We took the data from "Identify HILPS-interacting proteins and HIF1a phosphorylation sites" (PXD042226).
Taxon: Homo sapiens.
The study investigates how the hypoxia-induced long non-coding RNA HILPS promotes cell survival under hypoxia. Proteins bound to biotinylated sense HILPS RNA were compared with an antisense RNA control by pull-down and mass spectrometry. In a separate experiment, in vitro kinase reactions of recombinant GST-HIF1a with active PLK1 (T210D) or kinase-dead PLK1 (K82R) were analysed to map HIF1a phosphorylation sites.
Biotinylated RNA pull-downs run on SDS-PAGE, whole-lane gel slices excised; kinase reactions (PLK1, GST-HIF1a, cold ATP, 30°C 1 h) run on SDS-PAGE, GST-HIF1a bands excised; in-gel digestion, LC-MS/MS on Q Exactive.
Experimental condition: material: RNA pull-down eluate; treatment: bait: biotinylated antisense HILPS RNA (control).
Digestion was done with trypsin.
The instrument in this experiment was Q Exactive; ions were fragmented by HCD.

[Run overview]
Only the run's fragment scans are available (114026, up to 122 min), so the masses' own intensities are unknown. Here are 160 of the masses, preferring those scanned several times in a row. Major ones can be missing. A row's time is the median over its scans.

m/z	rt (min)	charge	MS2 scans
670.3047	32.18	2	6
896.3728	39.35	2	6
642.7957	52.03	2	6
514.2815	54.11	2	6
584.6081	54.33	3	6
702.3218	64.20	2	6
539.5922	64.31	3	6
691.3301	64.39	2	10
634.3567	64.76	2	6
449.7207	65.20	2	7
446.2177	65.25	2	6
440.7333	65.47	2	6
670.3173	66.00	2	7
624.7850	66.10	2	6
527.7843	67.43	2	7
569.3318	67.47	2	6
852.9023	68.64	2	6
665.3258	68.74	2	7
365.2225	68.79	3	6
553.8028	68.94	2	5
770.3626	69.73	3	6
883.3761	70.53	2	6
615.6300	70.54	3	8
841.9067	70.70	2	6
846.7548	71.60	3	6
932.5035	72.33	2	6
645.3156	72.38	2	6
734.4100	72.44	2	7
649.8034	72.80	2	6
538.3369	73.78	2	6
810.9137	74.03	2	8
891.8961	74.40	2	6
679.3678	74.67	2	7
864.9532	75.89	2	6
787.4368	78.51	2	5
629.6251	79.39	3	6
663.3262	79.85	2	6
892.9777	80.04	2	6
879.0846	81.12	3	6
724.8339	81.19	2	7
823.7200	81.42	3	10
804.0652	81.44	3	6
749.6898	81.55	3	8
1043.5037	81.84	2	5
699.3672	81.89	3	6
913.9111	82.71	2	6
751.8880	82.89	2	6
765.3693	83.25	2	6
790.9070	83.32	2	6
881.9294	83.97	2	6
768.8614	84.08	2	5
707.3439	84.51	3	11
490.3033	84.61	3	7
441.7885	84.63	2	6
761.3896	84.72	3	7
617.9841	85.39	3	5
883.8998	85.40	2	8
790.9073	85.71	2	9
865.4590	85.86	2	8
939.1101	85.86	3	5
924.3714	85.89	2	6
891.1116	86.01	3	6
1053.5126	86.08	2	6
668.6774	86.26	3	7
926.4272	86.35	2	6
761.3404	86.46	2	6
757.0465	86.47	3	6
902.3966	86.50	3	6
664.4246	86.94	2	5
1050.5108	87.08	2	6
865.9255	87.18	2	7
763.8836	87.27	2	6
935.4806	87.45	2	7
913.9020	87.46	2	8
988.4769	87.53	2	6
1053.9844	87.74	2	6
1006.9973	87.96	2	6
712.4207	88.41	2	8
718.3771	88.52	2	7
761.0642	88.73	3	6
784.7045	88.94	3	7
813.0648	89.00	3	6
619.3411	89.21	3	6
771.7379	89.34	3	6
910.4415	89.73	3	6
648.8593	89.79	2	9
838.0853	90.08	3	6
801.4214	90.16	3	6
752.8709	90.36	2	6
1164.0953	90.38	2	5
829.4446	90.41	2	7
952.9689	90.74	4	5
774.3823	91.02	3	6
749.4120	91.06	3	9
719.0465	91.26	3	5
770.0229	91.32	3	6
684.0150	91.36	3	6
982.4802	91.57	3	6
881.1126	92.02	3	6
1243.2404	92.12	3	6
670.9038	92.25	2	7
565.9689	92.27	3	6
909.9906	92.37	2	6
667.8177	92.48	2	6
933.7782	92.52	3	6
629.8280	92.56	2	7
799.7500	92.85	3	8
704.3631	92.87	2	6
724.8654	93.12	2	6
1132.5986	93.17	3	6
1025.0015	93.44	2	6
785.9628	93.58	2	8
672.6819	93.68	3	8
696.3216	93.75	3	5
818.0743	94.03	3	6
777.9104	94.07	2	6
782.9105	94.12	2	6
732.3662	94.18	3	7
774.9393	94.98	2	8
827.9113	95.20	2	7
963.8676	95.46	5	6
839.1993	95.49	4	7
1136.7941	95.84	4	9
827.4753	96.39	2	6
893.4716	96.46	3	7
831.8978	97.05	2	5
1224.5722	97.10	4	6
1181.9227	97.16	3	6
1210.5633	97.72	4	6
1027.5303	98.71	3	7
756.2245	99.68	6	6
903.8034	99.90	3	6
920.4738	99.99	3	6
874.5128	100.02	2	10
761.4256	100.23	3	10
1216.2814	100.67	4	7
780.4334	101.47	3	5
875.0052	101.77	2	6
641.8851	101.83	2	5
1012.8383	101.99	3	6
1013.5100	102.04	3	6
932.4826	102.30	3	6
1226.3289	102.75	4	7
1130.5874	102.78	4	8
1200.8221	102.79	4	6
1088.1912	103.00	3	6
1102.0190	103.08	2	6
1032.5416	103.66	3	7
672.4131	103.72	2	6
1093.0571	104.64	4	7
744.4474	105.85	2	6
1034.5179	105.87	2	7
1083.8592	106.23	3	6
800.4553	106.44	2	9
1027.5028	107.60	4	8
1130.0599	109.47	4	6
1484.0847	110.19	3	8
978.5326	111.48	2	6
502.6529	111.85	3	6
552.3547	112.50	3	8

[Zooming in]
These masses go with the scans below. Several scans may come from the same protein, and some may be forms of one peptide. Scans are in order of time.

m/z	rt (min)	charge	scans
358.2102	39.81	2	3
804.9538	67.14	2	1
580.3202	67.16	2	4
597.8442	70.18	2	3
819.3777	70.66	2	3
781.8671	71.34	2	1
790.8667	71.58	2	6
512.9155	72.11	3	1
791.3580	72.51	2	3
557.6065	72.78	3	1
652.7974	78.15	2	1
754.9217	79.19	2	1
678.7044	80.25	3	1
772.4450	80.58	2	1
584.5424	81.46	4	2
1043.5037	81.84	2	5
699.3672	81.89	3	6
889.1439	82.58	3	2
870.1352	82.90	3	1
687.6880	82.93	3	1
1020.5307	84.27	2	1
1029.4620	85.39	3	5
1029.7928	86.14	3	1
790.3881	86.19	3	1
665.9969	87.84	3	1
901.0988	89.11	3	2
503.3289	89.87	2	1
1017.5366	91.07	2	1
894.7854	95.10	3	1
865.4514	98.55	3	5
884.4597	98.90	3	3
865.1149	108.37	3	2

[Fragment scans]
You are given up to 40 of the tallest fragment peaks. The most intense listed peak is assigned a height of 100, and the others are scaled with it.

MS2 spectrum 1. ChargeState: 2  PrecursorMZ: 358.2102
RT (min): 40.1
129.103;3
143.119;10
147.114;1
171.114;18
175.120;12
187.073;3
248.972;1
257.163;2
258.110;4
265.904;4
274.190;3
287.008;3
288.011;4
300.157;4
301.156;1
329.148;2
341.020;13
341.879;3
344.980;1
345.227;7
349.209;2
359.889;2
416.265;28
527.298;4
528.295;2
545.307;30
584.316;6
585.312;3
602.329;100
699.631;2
Interpreted peaks: y6 (602.33); y5 (545.31); y4 (416.27); b2 (171.11); y1 (175.12); a2 (143.12); y3 (345.23); y6-H2O (584.32); y5-H2O (527.30); b3 (300.16); int(GEA) (258.11); y2 (274.19); int(GE) (187.07); int(GEAA) (329.15); p-H2O(2+) (349.21); y2-NH3 (257.16)
Peptide call: LGEAAVR, probability 99%
Protein: Methylcrotonoyl-CoA carboxylase subunit alpha, mitochondrial (MCCC1, Q96RQ3)

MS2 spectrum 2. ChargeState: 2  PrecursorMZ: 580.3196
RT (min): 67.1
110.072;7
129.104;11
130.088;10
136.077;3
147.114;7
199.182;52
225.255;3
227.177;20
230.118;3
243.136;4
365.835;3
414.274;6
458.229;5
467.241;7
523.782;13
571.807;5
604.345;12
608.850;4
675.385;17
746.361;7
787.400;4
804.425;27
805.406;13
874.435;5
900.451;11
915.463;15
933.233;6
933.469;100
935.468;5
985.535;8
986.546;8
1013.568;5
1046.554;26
Interpreted peaks: no ion series assigned
Peptide call: no reliable match

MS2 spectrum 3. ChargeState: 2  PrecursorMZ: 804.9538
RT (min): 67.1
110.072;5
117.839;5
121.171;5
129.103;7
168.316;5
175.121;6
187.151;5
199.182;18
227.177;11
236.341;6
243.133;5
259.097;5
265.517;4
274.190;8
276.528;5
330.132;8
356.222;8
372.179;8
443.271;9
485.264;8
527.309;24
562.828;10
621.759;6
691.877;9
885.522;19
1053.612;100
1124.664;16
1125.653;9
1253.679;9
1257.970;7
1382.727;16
Interpreted peaks: y10 (1053.61); y10(2+) (527.31); y8 (885.52); a2 (199.18); y13 (1382.73); b2 (227.18); y11(2+) (562.83); y13(2+) (691.88); int(IEE) (372.18); b3 (356.22); y2 (274.19); b4 (485.26); int(EEA) (330.13); y1 (175.12)
Peptide call: IIEEAPAPGIKSEVR, probability 99%
Protein: Methylcrotonoyl-CoA carboxylase subunit alpha, mitochondrial (MCCC1, Q96RQ3)

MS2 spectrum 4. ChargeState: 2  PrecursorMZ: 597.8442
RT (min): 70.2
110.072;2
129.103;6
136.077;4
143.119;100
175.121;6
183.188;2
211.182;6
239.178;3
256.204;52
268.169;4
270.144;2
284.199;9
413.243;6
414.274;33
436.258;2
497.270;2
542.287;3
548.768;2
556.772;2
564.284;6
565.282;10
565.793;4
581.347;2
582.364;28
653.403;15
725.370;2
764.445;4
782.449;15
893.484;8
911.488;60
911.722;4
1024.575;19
Interpreted peaks: a1 (143.12); y9 (911.49); a2 (256.20); y4 (414.27); y6 (582.36); y10 (1024.58); y7 (653.40); y8 (782.45); b2 (284.20); y9-H2O (893.48); y1-H2O (129.10); b3 (413.24); int(PGI) (268.17); b4 (542.29); int(PAPGI) (436.26)
Peptide call: (cam)-IIEEAPAPGIK, probability 80%; or none of these, probability 20%
Protein: Methylcrotonoyl-CoA carboxylase subunit alpha, mitochondrial (MCCC1, Q96RQ3), if the peptide is right

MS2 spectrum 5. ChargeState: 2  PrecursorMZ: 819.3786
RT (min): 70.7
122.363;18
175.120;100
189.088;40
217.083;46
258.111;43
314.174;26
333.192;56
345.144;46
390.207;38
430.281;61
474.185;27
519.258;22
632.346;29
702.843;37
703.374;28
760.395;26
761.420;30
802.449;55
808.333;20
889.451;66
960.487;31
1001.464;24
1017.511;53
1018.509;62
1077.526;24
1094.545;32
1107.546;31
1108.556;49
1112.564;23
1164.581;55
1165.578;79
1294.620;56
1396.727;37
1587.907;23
Interpreted peaks: y1 (175.12); y9 iso1 (1165.58); y7 (889.45); y8 iso1 (1018.51); y3 (333.19); y9 (1164.58); y8 (1017.51); b3 (345.14); b2 (217.08); int(EQ) (258.11); a2 (189.09); y11-NH3(2+) (702.84); y5 (632.35); b4 (474.19); y6 (760.40); y4 (519.26)
Peptide call: SEQEFQEQLE(cam)SAR, probability 75%; or none of these, probability 25%
Protein: Methylcrotonoyl-CoA carboxylase subunit alpha, mitochondrial (MCCC1, Q96RQ3), if the peptide is right

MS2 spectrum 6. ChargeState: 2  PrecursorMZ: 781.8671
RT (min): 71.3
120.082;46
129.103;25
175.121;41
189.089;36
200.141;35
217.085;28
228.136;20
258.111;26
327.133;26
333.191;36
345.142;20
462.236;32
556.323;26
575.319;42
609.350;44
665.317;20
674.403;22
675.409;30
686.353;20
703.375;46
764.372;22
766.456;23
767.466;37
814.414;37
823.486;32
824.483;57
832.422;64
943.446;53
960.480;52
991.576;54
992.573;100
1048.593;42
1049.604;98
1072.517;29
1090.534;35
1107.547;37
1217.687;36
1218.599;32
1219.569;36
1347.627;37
Interpreted peaks: no ion series assigned
Peptide call: unassigned

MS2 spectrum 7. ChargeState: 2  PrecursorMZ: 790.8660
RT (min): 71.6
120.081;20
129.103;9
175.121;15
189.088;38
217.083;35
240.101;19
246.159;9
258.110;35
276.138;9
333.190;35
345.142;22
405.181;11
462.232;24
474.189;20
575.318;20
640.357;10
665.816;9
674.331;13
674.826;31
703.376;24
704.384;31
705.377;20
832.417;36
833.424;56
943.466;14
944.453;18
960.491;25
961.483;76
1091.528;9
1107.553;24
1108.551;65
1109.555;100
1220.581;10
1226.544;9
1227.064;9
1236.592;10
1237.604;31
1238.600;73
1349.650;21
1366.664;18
Interpreted peaks: a2 (189.09); y7 (832.42); y3 (333.19); b2 (217.08); y8 (960.49); y6 (703.38); y4 (462.23); y9 (1107.55); b3 (345.14); imm F (120.08); b4 (474.19); y5 (575.32); y1 (175.12); y8-NH3 (943.47); int(QEF) (405.18); y10 (1236.59); y2 (246.16)
Peptide call: SEQEFQEQLESAR, probability 99%
Protein: Methylcrotonoyl-CoA carboxylase subunit alpha, mitochondrial (MCCC1, Q96RQ3)

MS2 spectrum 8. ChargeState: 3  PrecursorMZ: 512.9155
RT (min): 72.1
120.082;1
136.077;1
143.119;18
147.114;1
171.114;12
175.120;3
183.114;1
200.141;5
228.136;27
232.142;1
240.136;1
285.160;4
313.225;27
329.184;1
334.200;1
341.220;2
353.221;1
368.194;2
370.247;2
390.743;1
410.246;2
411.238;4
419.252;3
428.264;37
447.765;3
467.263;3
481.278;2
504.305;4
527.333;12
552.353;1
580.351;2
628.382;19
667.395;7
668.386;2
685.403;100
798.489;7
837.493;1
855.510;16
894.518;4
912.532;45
Interpreted peaks: no ion series assigned
Peptide call: not identified

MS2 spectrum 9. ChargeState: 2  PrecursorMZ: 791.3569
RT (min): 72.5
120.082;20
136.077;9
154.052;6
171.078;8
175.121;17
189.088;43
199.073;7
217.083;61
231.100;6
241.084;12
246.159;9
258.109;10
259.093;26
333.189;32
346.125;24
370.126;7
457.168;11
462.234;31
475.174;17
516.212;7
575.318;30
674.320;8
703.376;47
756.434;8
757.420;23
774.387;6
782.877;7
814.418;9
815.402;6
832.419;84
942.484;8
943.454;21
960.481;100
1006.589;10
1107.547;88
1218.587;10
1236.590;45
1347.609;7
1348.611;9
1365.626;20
Relative to scan 7, this peptide measures about 0.98 Da heavier. Shared peaks include scan 7's y3, y4, y5, y6, y7, y8, y9 and y10. Shifted by that mass: scan 7's b3 to 346.13, b4 to 475.17.
Interpreted peaks: y8 (960.48); y9 (1107.55); y7 (832.42); b2 (217.08); y6 (703.38); y10 (1236.59); a2 (189.09); y3 (333.19); y4 (462.23); y5 (575.32); int(EQ(deam)) (259.09); b3 (346.13); y8-NH3 (943.45); y11 (1365.63); imm F (120.08); b4 (475.17); y1 (175.12); int(EQ(deam)-H2O) (241.08); y10-H2O (1218.59); int(QE) (258.11); y2 (246.16); y7-H2O (814.42); y11-NH3 (1348.61); y11-H2O(2+) (674.32); b2-H2O (199.07); y11-H2O (1347.61); int(EQ(deam)-CO) (231.10); y7-NH3 (815.40)
Peptide call: SEQ(deam)EFQEQLESAR, probability 99%
Protein: Methylcrotonoyl-CoA carboxylase subunit alpha, mitochondrial (MCCC1, Q96RQ3)

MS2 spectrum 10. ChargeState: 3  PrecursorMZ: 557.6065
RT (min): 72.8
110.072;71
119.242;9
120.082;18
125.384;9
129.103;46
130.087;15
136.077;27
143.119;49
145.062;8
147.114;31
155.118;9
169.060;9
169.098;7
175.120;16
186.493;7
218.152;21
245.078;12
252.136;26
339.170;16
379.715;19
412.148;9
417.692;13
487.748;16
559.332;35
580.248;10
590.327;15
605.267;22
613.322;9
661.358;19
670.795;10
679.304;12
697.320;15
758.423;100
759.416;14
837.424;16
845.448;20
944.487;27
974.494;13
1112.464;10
Interpreted peaks: imm H (110.07); y1-H2O (129.10); y5 (559.33); y1 (147.11); imm Y (136.08); b11(2+) (605.27); y2 (218.15); y8(2+) (487.75); y7 (837.42); b7 (697.32); y1-NH3 (130.09); y8 (974.49); b8(2+) (417.69); b7-H2O (679.30); b10 (1112.46); b12(2+) (670.80); b6-H2O (580.25); b2-NH3 (169.06); b4 (412.15)
Peptide call: QGD(-h2o)EVSVHYDPMIAK, probability 55%; or QGDEVS(-h2o)VHYDPMIAK, probability 20%; or QGDE(-h2o)VSVHYDPMIAK, probability 15%; or none of these, probability 10%
The site of the modification is ambiguous.
Protein: Methylcrotonoyl-CoA carboxylase subunit alpha, mitochondrial (MCCC1, Q96RQ3)

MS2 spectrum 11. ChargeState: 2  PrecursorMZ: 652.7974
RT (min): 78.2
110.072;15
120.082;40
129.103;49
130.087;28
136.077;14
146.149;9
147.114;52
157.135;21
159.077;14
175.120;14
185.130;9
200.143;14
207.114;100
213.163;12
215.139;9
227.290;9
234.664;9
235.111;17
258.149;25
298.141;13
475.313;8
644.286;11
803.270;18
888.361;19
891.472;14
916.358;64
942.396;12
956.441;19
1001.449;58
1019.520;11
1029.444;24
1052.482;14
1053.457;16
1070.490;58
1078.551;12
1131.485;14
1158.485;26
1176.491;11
Interpreted peaks: a2 (207.11); b8 (916.36); y9 (1070.49); a9 (1001.45); y1 (147.11); y1-H2O (129.10); imm F (120.08); y1-NH3 (130.09); b10 (1158.49); y2-H2O (258.15); b9 (1029.44); y8 (956.44); a8 (888.36); b7 (803.27); b2 (235.11); y9-NH3 (1053.46); y9-H2O (1052.48); p-NH3(2+) (644.29)
Peptide call: SFNDDAMLIEK with a sodium ion in place of a proton (+21.982 Da); the site is not settled, probability 90%
Protein: Methylcrotonoyl-CoA carboxylase subunit alpha, mitochondrial (MCCC1, Q96RQ3)

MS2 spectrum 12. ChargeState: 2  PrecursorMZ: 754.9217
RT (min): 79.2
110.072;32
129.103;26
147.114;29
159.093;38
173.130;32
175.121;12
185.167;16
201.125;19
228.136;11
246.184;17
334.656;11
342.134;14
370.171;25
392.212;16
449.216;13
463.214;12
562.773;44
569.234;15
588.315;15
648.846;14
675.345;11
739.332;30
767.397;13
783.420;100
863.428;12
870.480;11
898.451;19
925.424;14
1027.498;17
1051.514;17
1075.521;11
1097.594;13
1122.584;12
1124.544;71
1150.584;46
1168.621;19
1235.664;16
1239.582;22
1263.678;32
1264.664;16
Interpreted peaks: y7 (783.42); b11 (1150.58); b12 (1263.68); y1 (147.11); y1-H2O (129.10); y11 (1168.62); y2 (246.18); b10 (1051.51); a2 (185.17); y7(2+) (392.21); a12 (1235.66); y12(2+) (648.85); y10 (1097.59); a11 (1122.58); b8 (863.43)
Peptide call: VLQANISDTSVIVK with a sodium ion in place of a proton (+21.982 Da); the site is not settled, probability 90%

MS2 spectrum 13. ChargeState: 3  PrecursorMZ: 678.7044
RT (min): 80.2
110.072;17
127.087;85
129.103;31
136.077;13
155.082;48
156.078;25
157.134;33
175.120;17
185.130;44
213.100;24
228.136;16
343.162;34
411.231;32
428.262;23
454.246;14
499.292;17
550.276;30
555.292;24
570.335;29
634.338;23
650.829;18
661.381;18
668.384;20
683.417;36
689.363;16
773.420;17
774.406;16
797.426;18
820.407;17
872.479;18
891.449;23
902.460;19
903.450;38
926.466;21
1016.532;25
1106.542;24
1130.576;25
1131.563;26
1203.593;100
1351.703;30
Interpreted peaks: b2 (185.13); b7 (683.42); a2 (157.13); y12 (1351.70); b6 (570.34); y1 (156.08); y2 (213.10); y5 (555.29); y8 (926.47); y6 (668.38); y7 (797.43); imm H (110.07); y4 (454.25)
Peptide call: IAAGEKIPLSQEEITLQGH, probability 99%
Protein: Methylcrotonoyl-CoA carboxylase subunit alpha, mitochondrial (MCCC1, Q96RQ3)

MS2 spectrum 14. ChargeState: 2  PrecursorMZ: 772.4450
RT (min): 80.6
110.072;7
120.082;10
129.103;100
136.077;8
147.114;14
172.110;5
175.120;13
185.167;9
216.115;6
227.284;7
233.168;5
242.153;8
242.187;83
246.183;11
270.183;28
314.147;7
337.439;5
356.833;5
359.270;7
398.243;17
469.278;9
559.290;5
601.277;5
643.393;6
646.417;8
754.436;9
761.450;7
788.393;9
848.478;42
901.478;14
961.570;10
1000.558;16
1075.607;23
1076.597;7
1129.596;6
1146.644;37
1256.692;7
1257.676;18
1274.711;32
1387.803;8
Interpreted peaks: a1 (129.10); a2 (242.19); y8 (848.48); y11 (1146.64); y12 (1274.71); b2 (270.18); y10 (1075.61); y12-NH3 (1257.68); b3 (398.24); y1 (147.11); y2 (246.18); y9 (961.57); b4 (469.28); y13 (1387.80); int(LQ) (242.15); y6 (646.42); y7 (761.45); y3 (359.27); int(QAN) (314.15); y12-H2O (1256.69)
Peptide call: (cam)-VLQANISDTSVIVK, probability 75%; or none of these, probability 25%

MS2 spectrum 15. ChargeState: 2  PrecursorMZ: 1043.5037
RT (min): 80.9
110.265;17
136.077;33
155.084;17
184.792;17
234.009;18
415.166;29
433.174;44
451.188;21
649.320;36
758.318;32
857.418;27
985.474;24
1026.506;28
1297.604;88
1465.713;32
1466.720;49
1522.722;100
Interpreted peaks: y14 (1522.72); y11 (1297.60); y13 iso1 (1466.72); b4-H2O (433.17); y11(2+) (649.32); imm Y (136.08); y13 (1465.71); y7 (857.42); y8 (985.47); b4 (451.19); int(GP) (155.08)
Peptide call: EAYSIGPAPSQQSYLSMEK, probability 90%
Protein: Methylcrotonoyl-CoA carboxylase subunit alpha, mitochondrial (MCCC1, Q96RQ3)

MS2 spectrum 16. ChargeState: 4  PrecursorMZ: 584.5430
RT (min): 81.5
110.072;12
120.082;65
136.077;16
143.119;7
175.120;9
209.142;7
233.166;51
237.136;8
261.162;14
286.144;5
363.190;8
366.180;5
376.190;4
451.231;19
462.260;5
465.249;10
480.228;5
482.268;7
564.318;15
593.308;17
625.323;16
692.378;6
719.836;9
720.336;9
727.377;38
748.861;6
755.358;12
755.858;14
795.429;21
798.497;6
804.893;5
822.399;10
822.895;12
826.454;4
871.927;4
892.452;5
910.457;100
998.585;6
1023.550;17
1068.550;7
Interpreted peaks: imm F (120.08); int(LF-CO) (233.17); y5 (727.38); y3 (451.23); b5 (593.31); imm Y (136.08); y4 (564.32); int(LF) (261.16); b14(2+) iso1 (755.86); y14(2+) iso1 (822.90); b14(2+) (755.36); imm H (110.07); y14(2+) (822.40); b4 (465.25); y1 (175.12); b13(2+) iso1 (720.34); b13(2+) (719.84); b2 (237.14); a2 (209.14); y9 (1068.55); b6 (692.38); y13(2+) (748.86); b3 (366.18); b13(3+) (480.23); b15(2+) (804.89); y6 (826.45); y15(2+) (871.93)
Peptide call: HVEVQVFGD(-h2o)HHGNAVYLFER, probability 85%; or none of these, probability 15%
Protein: Methylcrotonoyl-CoA carboxylase subunit alpha, mitochondrial (MCCC1, Q96RQ3)

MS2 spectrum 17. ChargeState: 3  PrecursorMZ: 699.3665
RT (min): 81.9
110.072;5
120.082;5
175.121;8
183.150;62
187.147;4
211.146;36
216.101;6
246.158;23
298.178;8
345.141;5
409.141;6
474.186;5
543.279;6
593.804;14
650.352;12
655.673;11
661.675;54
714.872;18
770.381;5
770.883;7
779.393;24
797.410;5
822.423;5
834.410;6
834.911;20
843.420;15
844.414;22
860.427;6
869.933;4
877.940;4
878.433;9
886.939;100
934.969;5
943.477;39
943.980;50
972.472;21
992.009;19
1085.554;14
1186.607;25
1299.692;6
Interpreted peaks: y15(2+) (886.94); a2 (183.15); y17(3+) (661.68); y16(2+) iso1 (943.98); y16(2+) (943.48); b2 (211.15); y10 (1186.61); y13(2+) (779.39); y2 (246.16); y7 (844.41); y8 (972.47); y14-NH3(2+) (834.91); y17(2+) (992.01); y12(2+) (714.87); y14(2+) (843.42); y9 (1085.55); y10(2+) (593.80); y11(2+) (650.35); y15-NH3(2+) (878.43); y1 (175.12); int(PLS) (298.18); y13-NH3(2+) (770.88); int(SQ) (216.10); y14-H2O(2+) (834.41); y11 (1299.69); y9(2+) (543.28); y13-H2O(2+) (770.38); b7 (797.41); imm F (120.08); y16-NH3(2+) (934.97); int(SQEE) (474.19); imm H (110.07); int(SQE) (345.14); y15-H2O(2+) (877.94)
Peptide call: IPLSQEEITLQGH(cam)AFEAR, probability 45%; or IPLSQEEITLQGHAFE(cam)AR, probability 25%; or none of these, probability 30%
The site of the modification is ambiguous.
Protein: Methylcrotonoyl-CoA carboxylase subunit alpha, mitochondrial (MCCC1, Q96RQ3), if the peptide is right

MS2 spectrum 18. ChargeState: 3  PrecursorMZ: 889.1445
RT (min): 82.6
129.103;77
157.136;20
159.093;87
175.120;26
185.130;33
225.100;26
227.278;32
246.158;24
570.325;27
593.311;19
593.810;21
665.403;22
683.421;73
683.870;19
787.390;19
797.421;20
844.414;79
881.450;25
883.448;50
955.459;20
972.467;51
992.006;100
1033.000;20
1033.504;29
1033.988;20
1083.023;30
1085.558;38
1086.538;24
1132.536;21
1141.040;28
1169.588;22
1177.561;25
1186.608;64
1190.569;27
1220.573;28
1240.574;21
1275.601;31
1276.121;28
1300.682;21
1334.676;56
Relative to scan 13, this peptide measures about 631.32 Da heavier. The peaks in common include that scan's b2, b6 and b7. Shifted by that mass: scan 13's y1 to 787.39 (y6 here), y2 to 844.41 (y7 here), y4 to 1085.56 (y9 here), y5 to 1186.61 (y10 here).
Interpreted peaks: y17(2+) (992.01); y7 (844.41); b7 (683.42); y10 (1186.61); y8 (972.47); y9 (1085.56); b2 (185.13); b6 (570.33); y1 (175.12); y2 (246.16); y10-NH3 (1169.59); b7-H2O (665.40); y10(2+) (593.81); y8-NH3 (955.46); a2 (157.14); y5 (593.31); b13(2+) (683.87); y6 (787.39)
Peptide call: IAAGEKIPLSQEEITLQGH(cam)AFEAR, probability 85%; or none of these, probability 15%
Protein: Methylcrotonoyl-CoA carboxylase subunit alpha, mitochondrial (MCCC1, Q96RQ3)

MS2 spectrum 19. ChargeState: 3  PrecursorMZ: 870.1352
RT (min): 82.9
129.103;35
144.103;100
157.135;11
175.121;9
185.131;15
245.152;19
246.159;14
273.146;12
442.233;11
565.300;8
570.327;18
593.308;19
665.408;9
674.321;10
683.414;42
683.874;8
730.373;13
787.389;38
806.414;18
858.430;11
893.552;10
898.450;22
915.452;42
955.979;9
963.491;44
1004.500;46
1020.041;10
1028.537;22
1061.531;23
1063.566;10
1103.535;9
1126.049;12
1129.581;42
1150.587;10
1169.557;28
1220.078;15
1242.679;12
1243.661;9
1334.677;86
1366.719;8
Compared with scan 18, the neutral mass is about 57.03 Da lighter. Recurring here: that scan's b2, b6, b7, b13(2+), y1, y2 and y5. Moved by the same mass: scan 18's y6 to 730.37, y7 to 787.39, y8 to 915.45, y9 to 1028.54, y10 to 1129.58.
Interpreted peaks: y17(2+) (963.49); y10 (1129.58); y8 (915.45); b7 (683.41); y7 (787.39); y9 (1028.54); y5 (593.31); y14-NH3(2+) (806.41); b6 (570.33); b2 (185.13); y2 (246.16); y6 (730.37); y11 (1242.68); a2 (157.14); y15(2+) (858.43); b5 (442.23); y18(2+) (1020.04); b9 (893.55); b7-H2O (665.41); y1 (175.12); y10(2+) (565.30); b13(2+) (683.87); b13 (1366.72)
Peptide call: IAAGEKIPLSQEEITLQGHAFEAR, probability 99%
Protein: Methylcrotonoyl-CoA carboxylase subunit alpha, mitochondrial (MCCC1, Q96RQ3)

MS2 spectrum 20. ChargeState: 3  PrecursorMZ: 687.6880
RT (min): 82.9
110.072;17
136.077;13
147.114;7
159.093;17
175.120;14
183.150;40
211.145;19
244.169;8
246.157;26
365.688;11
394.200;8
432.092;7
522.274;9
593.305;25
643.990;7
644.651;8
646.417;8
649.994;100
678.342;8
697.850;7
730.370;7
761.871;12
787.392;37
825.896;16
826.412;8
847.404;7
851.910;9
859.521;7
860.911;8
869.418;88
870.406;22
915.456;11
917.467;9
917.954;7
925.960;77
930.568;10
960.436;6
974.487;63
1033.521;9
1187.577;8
Compared with scan 19, this peptide measures about 547.34 Da lighter. Recurring here: that scan's y1, y2, y5, y6, y7 and y8.
Interpreted peaks: y17(3+) (649.99); y15(2+) (869.42); y16(2+) (925.96); y17(2+) (974.49); a2 (183.15); y7 (787.39); y2 (246.16); y5 (593.31); b2 (211.15); imm H (110.07); y14(2+) (825.90); y1 (175.12); y13(2+) (761.87); y8 (915.46); y6(2+) (365.69); b9 (1033.52); y4 (522.27); y15-NH3(2+) (860.91); y7(2+) (394.20); y6 (730.37)
Peptide call: IPLSQEEITLQGHAFEAR + a sodium ion in place of a proton (+21.982 Da) (site open), probability 90%
Protein: Methylcrotonoyl-CoA carboxylase subunit alpha, mitochondrial (MCCC1, Q96RQ3)

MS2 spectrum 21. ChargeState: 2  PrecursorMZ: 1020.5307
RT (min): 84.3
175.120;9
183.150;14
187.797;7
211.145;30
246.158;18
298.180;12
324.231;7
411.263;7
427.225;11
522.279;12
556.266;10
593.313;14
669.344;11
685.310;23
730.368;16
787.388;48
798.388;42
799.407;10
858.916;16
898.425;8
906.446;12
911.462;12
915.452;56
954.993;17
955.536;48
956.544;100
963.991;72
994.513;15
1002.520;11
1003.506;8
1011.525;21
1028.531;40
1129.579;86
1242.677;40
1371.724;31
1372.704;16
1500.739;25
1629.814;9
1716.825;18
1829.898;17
Against scan 20, the neutral mass is about 21.00 Da lighter. Shared peaks include scan 20's b2, y1, y2, y4, y5, y6, y7 and y8. Moved by the same mass, divided by the ion's charge: scan 20's y15(2+) to 858.92, y17(2+) to 963.99.
Interpreted peaks: y10 (1129.58); y17(2+) (963.99); y8 (915.45); y7 (787.39); b7 (798.39); y9 (1028.53); y11 (1242.68); y12 (1371.72); b2 (211.15); y13 (1500.74); int(PLSQ(deam)EE) (685.31); p-H2O(2+) (1011.53); y2 (246.16); y15 (1716.83); y16 (1829.90); y17-H2O(2+) (954.99); y6 (730.37); y15(2+) (858.92); b9-H2O (994.51); a2 (183.15); y5 (593.31); int(PLS) (298.18); b8 (911.46); y16-H2O(2+) (906.45); y4 (522.28); b6 (669.34); int(PLSQ(deam)E) (556.27); y14 (1629.81); y1 (175.12); y8-NH3 (898.43); b3 (324.23); b4 (411.26)
Peptide call: IPLSQ(deam)EEITLQGHAFEAR, probability 99%
Protein: Methylcrotonoyl-CoA carboxylase subunit alpha, mitochondrial (MCCC1, Q96RQ3)

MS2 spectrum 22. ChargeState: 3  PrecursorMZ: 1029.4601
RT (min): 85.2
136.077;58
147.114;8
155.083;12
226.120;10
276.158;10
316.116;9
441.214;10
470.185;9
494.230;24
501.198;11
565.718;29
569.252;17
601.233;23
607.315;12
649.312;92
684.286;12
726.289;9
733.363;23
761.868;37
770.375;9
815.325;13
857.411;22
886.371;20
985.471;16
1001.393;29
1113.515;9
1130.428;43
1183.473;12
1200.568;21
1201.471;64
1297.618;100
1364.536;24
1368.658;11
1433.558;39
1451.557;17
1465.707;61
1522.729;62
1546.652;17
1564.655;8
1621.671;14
Compared with scan 15, the neutral mass is about 1000.37 Da heavier. The peaks in common include scan 15's y7, y8, y11, y11(2+), y13 and y14. Moved by the same mass: that scan's b4 to 1451.56 (b13 here).
Interpreted peaks: y11 (1297.62); y11(2+) (649.31); b11 (1201.47); y14 (1522.73); y13 (1465.71); imm Y (136.08); b10 (1130.43); b13-H2O (1433.56); y14(2+) (761.87); b10(2+) (565.72); b9 (1001.39); b12 (1364.54); y4 (494.23); b11(2+) (601.23); y13(2+) (733.36); y7 (857.41); y10 (1200.57); b8 (886.37); b13 (1451.56); b5 (569.25); b14-H2O (1546.65); y8 (985.47); b15 (1621.67); b7 (815.33); y5 (607.32); int(GP) (155.08); b6 (684.29); b11-H2O (1183.47); b9(2+) (501.20); y12 (1368.66); y2 (276.16); int(GPA) (226.12); int(PSQQ) (441.21); b13(2+) (726.29); y9 (1113.52); b4 (470.19); int(ADE) (316.12); y6 (770.38); b14 (1564.66); y1 (147.11)
Peptide call: NSMHVDMADEAYSIGPAPSQQSYLSMEK, probability 99%
Protein: Methylcrotonoyl-CoA carboxylase subunit alpha, mitochondrial (MCCC1, Q96RQ3)

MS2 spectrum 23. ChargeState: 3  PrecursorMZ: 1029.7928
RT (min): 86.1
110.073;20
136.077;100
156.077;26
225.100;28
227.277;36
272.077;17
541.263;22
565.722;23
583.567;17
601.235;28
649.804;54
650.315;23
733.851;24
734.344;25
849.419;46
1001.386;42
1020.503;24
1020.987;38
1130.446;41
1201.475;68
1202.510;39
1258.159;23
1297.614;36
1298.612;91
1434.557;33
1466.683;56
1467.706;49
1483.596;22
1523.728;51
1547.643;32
Interpreted peaks: imm Y (136.08); y11 (1298.61); b11 (1201.48); y13 (1466.68); y11(2+) (649.80); y14 (1523.73); b9 (1001.39); b10 (1130.45); b13-NH3 (1434.56); b14-NH3 (1547.64); b11(2+) (601.24); y13(2+) (733.85); b10(2+) (565.72); imm H (110.07)
Peptide call: NSMHVDMADEAYSIGPAPSQ(deam)QSYLSMEK, probability 30%; or NSMHVDMADEAYSIGPAPSQQ(deam)SYLSMEK, probability 25%; or none of these, probability 45%
The site of the modification is ambiguous.
Protein: Methylcrotonoyl-CoA carboxylase subunit alpha, mitochondrial (MCCC1, Q96RQ3), if the peptide is right

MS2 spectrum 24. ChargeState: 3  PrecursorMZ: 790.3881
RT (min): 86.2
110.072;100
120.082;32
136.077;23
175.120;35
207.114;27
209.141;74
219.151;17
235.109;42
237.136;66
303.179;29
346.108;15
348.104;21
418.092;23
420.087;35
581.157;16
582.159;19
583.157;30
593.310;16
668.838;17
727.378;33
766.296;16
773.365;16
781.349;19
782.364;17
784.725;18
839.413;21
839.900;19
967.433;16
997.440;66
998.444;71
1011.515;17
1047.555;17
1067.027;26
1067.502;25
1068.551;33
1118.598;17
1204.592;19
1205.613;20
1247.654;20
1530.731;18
Interpreted peaks: imm H (110.07); a2 (209.14); b2 (237.14); y1 (175.12); y5 (727.38); y9 (1068.55); imm F (120.08); y18(2+) (1067.03); imm Y (136.08); y14(2+) (839.41); y10 (1205.61); p-NH3(3+) (784.73); y13 (1530.73); y8 (1011.52); b5 (593.31)
Peptide call: HVEVQVFGDH(ox)HGNAVYLFER, probability 35%; or none of these, probability 65%
Protein: Methylcrotonoyl-CoA carboxylase subunit alpha, mitochondrial (MCCC1, Q96RQ3), if the peptide is right

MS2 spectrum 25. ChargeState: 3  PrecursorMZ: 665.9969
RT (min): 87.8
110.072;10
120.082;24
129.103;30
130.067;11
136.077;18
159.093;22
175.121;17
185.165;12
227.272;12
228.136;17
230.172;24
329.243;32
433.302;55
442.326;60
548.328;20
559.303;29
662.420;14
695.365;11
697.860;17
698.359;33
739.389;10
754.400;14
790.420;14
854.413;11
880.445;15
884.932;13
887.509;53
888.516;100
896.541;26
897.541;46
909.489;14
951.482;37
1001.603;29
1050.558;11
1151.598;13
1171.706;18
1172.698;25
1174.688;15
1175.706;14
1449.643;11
Interpreted peaks: y7 (951.48); imm W (159.09); imm Y (136.08); y1 (175.12); y11(2+) (697.86); y6 (880.45); y12(2+) (754.40); y9 (1151.60); y8 (1050.56)
Peptide call: DGSGTALGWTVAWKNNYR, probability 90%
Protein: Streptavidin (P22629, Streptomyces avidinii), a common contaminant

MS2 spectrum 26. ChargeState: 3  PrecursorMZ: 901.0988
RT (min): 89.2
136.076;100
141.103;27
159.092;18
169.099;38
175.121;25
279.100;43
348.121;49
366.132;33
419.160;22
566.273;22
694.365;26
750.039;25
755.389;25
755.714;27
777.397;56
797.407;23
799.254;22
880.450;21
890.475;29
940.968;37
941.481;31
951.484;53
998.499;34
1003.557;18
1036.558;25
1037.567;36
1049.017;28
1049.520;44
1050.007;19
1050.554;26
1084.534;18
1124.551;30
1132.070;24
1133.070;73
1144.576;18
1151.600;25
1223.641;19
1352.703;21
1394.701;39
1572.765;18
Relative to scan 25, this peptide measures about 705.31 Da heavier. Shared peaks include scan 25's y1, y6, y7, y8 and y9.
Interpreted peaks: imm Y (136.08); y21(2+) (1133.07); y7 (951.48); b3-H2O (348.12); y19(2+) iso1 (1049.52); b2 (279.10); y11 (1394.70); int(AP) (169.10); y17(2+) (940.97); y18(2+) (998.50); b3 (366.13); y21-NH3(2+) (1124.55); y19(2+) (1049.02); int(AP-CO) (141.10); y5 (694.37); y8 (1050.55); y1 (175.12); y9 (1151.60); b4-H2O (419.16); y4 (566.27); y6 (880.45); y20(2+) (1084.53); imm W (159.09)
Peptide call: YDSAPATDGSGTALGWTVAWKNNYR, probability 99%
Protein: Streptavidin (P22629, Streptomyces avidinii), a common contaminant

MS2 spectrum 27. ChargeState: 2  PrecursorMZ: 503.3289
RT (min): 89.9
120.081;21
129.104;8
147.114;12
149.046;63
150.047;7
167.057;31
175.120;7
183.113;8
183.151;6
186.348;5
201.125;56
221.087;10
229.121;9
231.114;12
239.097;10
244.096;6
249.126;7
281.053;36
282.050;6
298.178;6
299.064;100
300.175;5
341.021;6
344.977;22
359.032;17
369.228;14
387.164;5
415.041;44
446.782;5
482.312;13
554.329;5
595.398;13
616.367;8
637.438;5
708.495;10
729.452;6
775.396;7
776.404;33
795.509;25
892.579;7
Interpreted peaks: y7 (795.51); y3 (369.23); y4 (482.31); y5 (595.40); y1 (175.12); y8 (892.58); b3 (298.18); a2 (183.15); y8(2+) (446.78); b6 (637.44)
Peptide call: LPSLLLPPR, probability 99%
Protein: Methylcrotonoyl-CoA carboxylase subunit alpha, mitochondrial (MCCC1, Q96RQ3)

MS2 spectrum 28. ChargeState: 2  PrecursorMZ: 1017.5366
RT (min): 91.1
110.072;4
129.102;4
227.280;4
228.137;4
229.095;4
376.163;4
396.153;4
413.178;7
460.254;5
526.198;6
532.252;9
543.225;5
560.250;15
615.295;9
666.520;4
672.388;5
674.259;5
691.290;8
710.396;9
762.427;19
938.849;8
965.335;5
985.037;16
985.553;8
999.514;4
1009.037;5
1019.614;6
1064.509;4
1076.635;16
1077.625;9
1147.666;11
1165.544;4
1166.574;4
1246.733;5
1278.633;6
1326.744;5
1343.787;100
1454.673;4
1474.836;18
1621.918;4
Interpreted peaks: y13 (1343.79); y14 (1474.84); y10 (1076.64); b5 (560.25); y11 (1147.67); y6 (710.40); a5 (532.25); b6 (691.29); b4 (413.18); y9 (1019.61); b5-NH3 (543.23); y4 (460.25); y13(2+) (672.39); y13-NH3 (1326.74); p-NH3(2+) (1009.04); b6-NH3 (674.26); y12 (1246.73); int(VAG) (228.14); y15 (1621.92); b4-NH3 (396.15); int(NNF) (376.16); imm H (110.07); int(NN) (229.10)
Peptide call: PSNNFMPVAGPLVHLSTPR, probability 99%
Protein: Methylcrotonoyl-CoA carboxylase subunit alpha, mitochondrial (MCCC1, Q96RQ3)

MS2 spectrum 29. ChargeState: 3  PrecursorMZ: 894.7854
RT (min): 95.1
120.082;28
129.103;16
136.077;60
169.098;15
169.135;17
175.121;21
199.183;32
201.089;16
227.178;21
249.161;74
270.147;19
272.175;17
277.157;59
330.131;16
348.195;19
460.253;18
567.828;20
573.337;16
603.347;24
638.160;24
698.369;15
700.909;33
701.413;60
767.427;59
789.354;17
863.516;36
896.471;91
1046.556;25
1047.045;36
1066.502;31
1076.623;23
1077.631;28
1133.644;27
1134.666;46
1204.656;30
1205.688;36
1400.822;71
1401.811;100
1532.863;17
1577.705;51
Interpreted peaks: a2 (249.16); y13 (1400.82); imm Y (136.08); b2 (277.16); y6 (767.43); y13(2+) (700.91); y11 (1204.66); imm F (120.08); y9 iso1 (1077.63); y10 (1133.64); y9 (1076.62); y1 (175.12); b3 (348.20); y4 (460.25); y2 (272.18); y5 (573.34); int(AE) (201.09)
Peptide call: IYAEDPSNNFMPVAGPLVH(cam)LSTPR, probability 40%; or none of these, probability 60%
Protein: Methylcrotonoyl-CoA carboxylase subunit alpha, mitochondrial (MCCC1, Q96RQ3), if the peptide is right

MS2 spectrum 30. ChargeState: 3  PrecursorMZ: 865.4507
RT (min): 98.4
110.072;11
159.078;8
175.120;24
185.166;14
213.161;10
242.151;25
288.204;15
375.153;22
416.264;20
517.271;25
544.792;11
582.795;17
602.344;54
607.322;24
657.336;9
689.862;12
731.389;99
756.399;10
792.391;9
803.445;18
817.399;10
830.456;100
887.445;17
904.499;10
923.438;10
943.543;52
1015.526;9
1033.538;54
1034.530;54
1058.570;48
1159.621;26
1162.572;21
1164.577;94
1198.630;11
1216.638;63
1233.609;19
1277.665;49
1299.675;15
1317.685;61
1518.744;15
Interpreted peaks: y6 (830.46); y5 (731.39); b10 (1164.58); y10 (1216.64); y11 (1317.69); b9 (1033.54); y4 (602.34); y7 (943.54); b11 (1277.67); y8 (1058.57); y9 (1159.62); b9(2+) (517.27); b2 (242.15); b5 (607.32); y1 (175.12); int(TGTD) (375.15); y3 (416.26); b7 (803.45); y15-H2O(2+) (887.45); b10(2+) (582.80); y11-H2O (1299.68); y2 (288.20); int(LV-CO) (185.17); b12(2+) (689.86); imm H (110.07); y10-H2O (1198.63); b15-H2O(2+) (817.40); b8 (904.50); int(LV) (213.16); b9-H2O (1015.53); int(TG) (159.08)
Peptide call: LQVEHPVTEMITGTDLVEWQLR, probability 99%
Protein: Methylcrotonoyl-CoA carboxylase subunit alpha, mitochondrial (MCCC1, Q96RQ3)

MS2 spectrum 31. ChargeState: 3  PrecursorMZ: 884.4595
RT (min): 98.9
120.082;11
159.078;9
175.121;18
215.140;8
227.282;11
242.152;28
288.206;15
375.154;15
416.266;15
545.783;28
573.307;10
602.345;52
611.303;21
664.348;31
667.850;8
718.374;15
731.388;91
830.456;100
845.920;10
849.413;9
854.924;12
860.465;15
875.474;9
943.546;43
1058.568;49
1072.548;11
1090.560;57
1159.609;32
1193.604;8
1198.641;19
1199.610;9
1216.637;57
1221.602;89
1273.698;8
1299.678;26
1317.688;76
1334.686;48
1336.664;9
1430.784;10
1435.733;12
Interpreted peaks: y6 (830.46); y5 (731.39); b10 (1221.60); y11 (1317.69); y10 (1216.64); b9 (1090.56); y4 (602.35); y8 (1058.57); b11 (1334.69); y7 (943.55); y9 (1159.61); b5 (664.35); b9(2+) (545.78); b2 (242.15); y11-H2O (1299.68); b10(2+) (611.30); y10-H2O (1198.64); y1 (175.12); y3 (416.27); int(TGTD) (375.15); b7 (860.47); b12(2+) (718.37); y2 (288.21); b15(2+) (854.92); b12 (1435.73); b9-H2O (1072.55); y14(2+) (845.92); y12 (1430.78); y10-NH3 (1199.61); int(TG) (159.08); a10 (1193.60); int(IT) (215.14); b11(2+) (667.85)
Peptide call: LQVEH(cam)PVTEMITGTDLVEWQLR, probability 45%; or LQVE(cam)HPVTEMITGTDLVEWQLR, probability 30%; or none of these, probability 25%
The site of the modification is ambiguous.
Protein: Methylcrotonoyl-CoA carboxylase subunit alpha, mitochondrial (MCCC1, Q96RQ3), if the peptide is right

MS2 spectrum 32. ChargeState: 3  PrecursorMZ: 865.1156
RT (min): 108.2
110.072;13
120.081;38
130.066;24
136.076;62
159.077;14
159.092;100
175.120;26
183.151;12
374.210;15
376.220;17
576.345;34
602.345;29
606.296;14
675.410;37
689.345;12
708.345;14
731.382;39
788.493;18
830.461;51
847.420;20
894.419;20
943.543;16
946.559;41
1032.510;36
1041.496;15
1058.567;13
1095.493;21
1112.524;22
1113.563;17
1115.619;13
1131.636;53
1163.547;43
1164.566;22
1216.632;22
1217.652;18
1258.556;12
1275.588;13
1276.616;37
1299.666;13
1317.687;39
Interpreted peaks: imm W (159.09); y6 (830.46); b10 (1163.55); y5 (731.38); y11 (1317.69); b11 (1276.62); b9 (1032.51); y4 (602.35); y1 (175.12); y10 (1216.63); y7 (943.54); int(TG) (159.08); b5 (606.30); imm H (110.07); y8 (1058.57); y11-H2O (1299.67); b12(2+) (689.35)
Peptide call: LQ(-nh3)VEH(ox)PVTEMITGTDLVEWQLR, probability 40%; or none of these, probability 60%
Protein: Methylcrotonoyl-CoA carboxylase subunit alpha, mitochondrial (MCCC1, Q96RQ3), if the peptide is right

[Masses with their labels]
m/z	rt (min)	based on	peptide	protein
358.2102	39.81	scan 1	LGEAAVR	MCCC1
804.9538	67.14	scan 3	IIEEAPAPGIKSEVR	MCCC1
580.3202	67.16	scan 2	unknown	-
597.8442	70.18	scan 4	(cam)-IIEEAPAPGIK (uncertain)	MCCC1, if the peptide is right
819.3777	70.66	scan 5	SEQEFQEQLE(cam)SAR (uncertain)	MCCC1, if the peptide is right
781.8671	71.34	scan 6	unknown	-
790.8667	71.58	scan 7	SEQEFQEQLESAR	MCCC1
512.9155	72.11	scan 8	unknown	-
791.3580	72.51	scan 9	SEQ(deam)EFQEQLESAR	MCCC1
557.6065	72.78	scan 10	QGD(-h2o)EVSVHYDPMIAK (site uncertain)	MCCC1
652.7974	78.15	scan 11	SFNDDAMLIEK, carrying a sodium ion in place of a proton (+21.982 Da) at an undetermined site	MCCC1
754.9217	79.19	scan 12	VLQANISDTSVIVK and a sodium ion in place of a proton (+21.982 Da), position not fixed by the fragments	-
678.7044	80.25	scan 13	IAAGEKIPLSQEEITLQGH	MCCC1
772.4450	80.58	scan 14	(cam)-VLQANISDTSVIVK (uncertain)	-
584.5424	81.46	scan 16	HVEVQVFGD(-h2o)HHGNAVYLFER	MCCC1
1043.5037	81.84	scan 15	EAYSIGPAPSQQSYLSMEK	MCCC1
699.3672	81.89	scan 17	IPLSQEEITLQGH(cam)AFEAR (only a guess)	MCCC1, if the peptide is right
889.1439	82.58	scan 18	IAAGEKIPLSQEEITLQGH(cam)AFEAR	MCCC1
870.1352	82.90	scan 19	IAAGEKIPLSQEEITLQGHAFEAR	MCCC1
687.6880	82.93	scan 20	IPLSQEEITLQGHAFEAR, carrying a sodium ion in place of a proton (+21.982 Da) at an undetermined site	MCCC1
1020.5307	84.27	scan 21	IPLSQ(deam)EEITLQGHAFEAR	MCCC1
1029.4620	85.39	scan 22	NSMHVDMADEAYSIGPAPSQQSYLSMEK	MCCC1
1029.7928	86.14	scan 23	NSMHVDMADEAYSIGPAPSQ(deam)QSYLSMEK (only a guess)	MCCC1, if the peptide is right
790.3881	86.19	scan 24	HVEVQVFGDH(ox)HGNAVYLFER (only a guess)	MCCC1, if the peptide is right
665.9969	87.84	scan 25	DGSGTALGWTVAWKNNYR	Streptavidin (P22629) of Streptomyces avidinii, a contaminant
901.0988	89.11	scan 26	YDSAPATDGSGTALGWTVAWKNNYR	Streptavidin (P22629) of Streptomyces avidinii, a contaminant
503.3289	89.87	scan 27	LPSLLLPPR	MCCC1
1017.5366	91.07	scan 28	PSNNFMPVAGPLVHLSTPR	MCCC1
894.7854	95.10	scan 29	IYAEDPSNNFMPVAGPLVH(cam)LSTPR (only a guess)	MCCC1, if the peptide is right
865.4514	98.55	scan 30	LQVEHPVTEMITGTDLVEWQLR	MCCC1
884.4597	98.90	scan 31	LQVEH(cam)PVTEMITGTDLVEWQLR (only a guess)	MCCC1, if the peptide is right
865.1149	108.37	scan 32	LQ(-nh3)VEH(ox)PVTEMITGTDLVEWQLR (only a guess)	MCCC1, if the peptide is right

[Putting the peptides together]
- Scans 1, 3, 7, 9, 10, 11, 13, 15, 16, 18, 19, 20, 21, 22, 27, 28 and 30: 14 peptides of Methylcrotonoyl-CoA carboxylase subunit alpha, mitochondrial (MCCC1, Q96RQ3). These scans cover residues 22-30, 85-112, 220-232, 238-248, 255-274, 285-299, 302-308, 340-385, 391-409 and 422-436 of its 725 residues. Scans 4, 5, 17, 23, 24, 29, 31 and 32 may belong here too.
- Scans 25 and 26: 2 peptides of Streptavidin (P22629, Streptomyces avidinii), a common contaminant. These scans cover residues 84-108 of its 183 residues.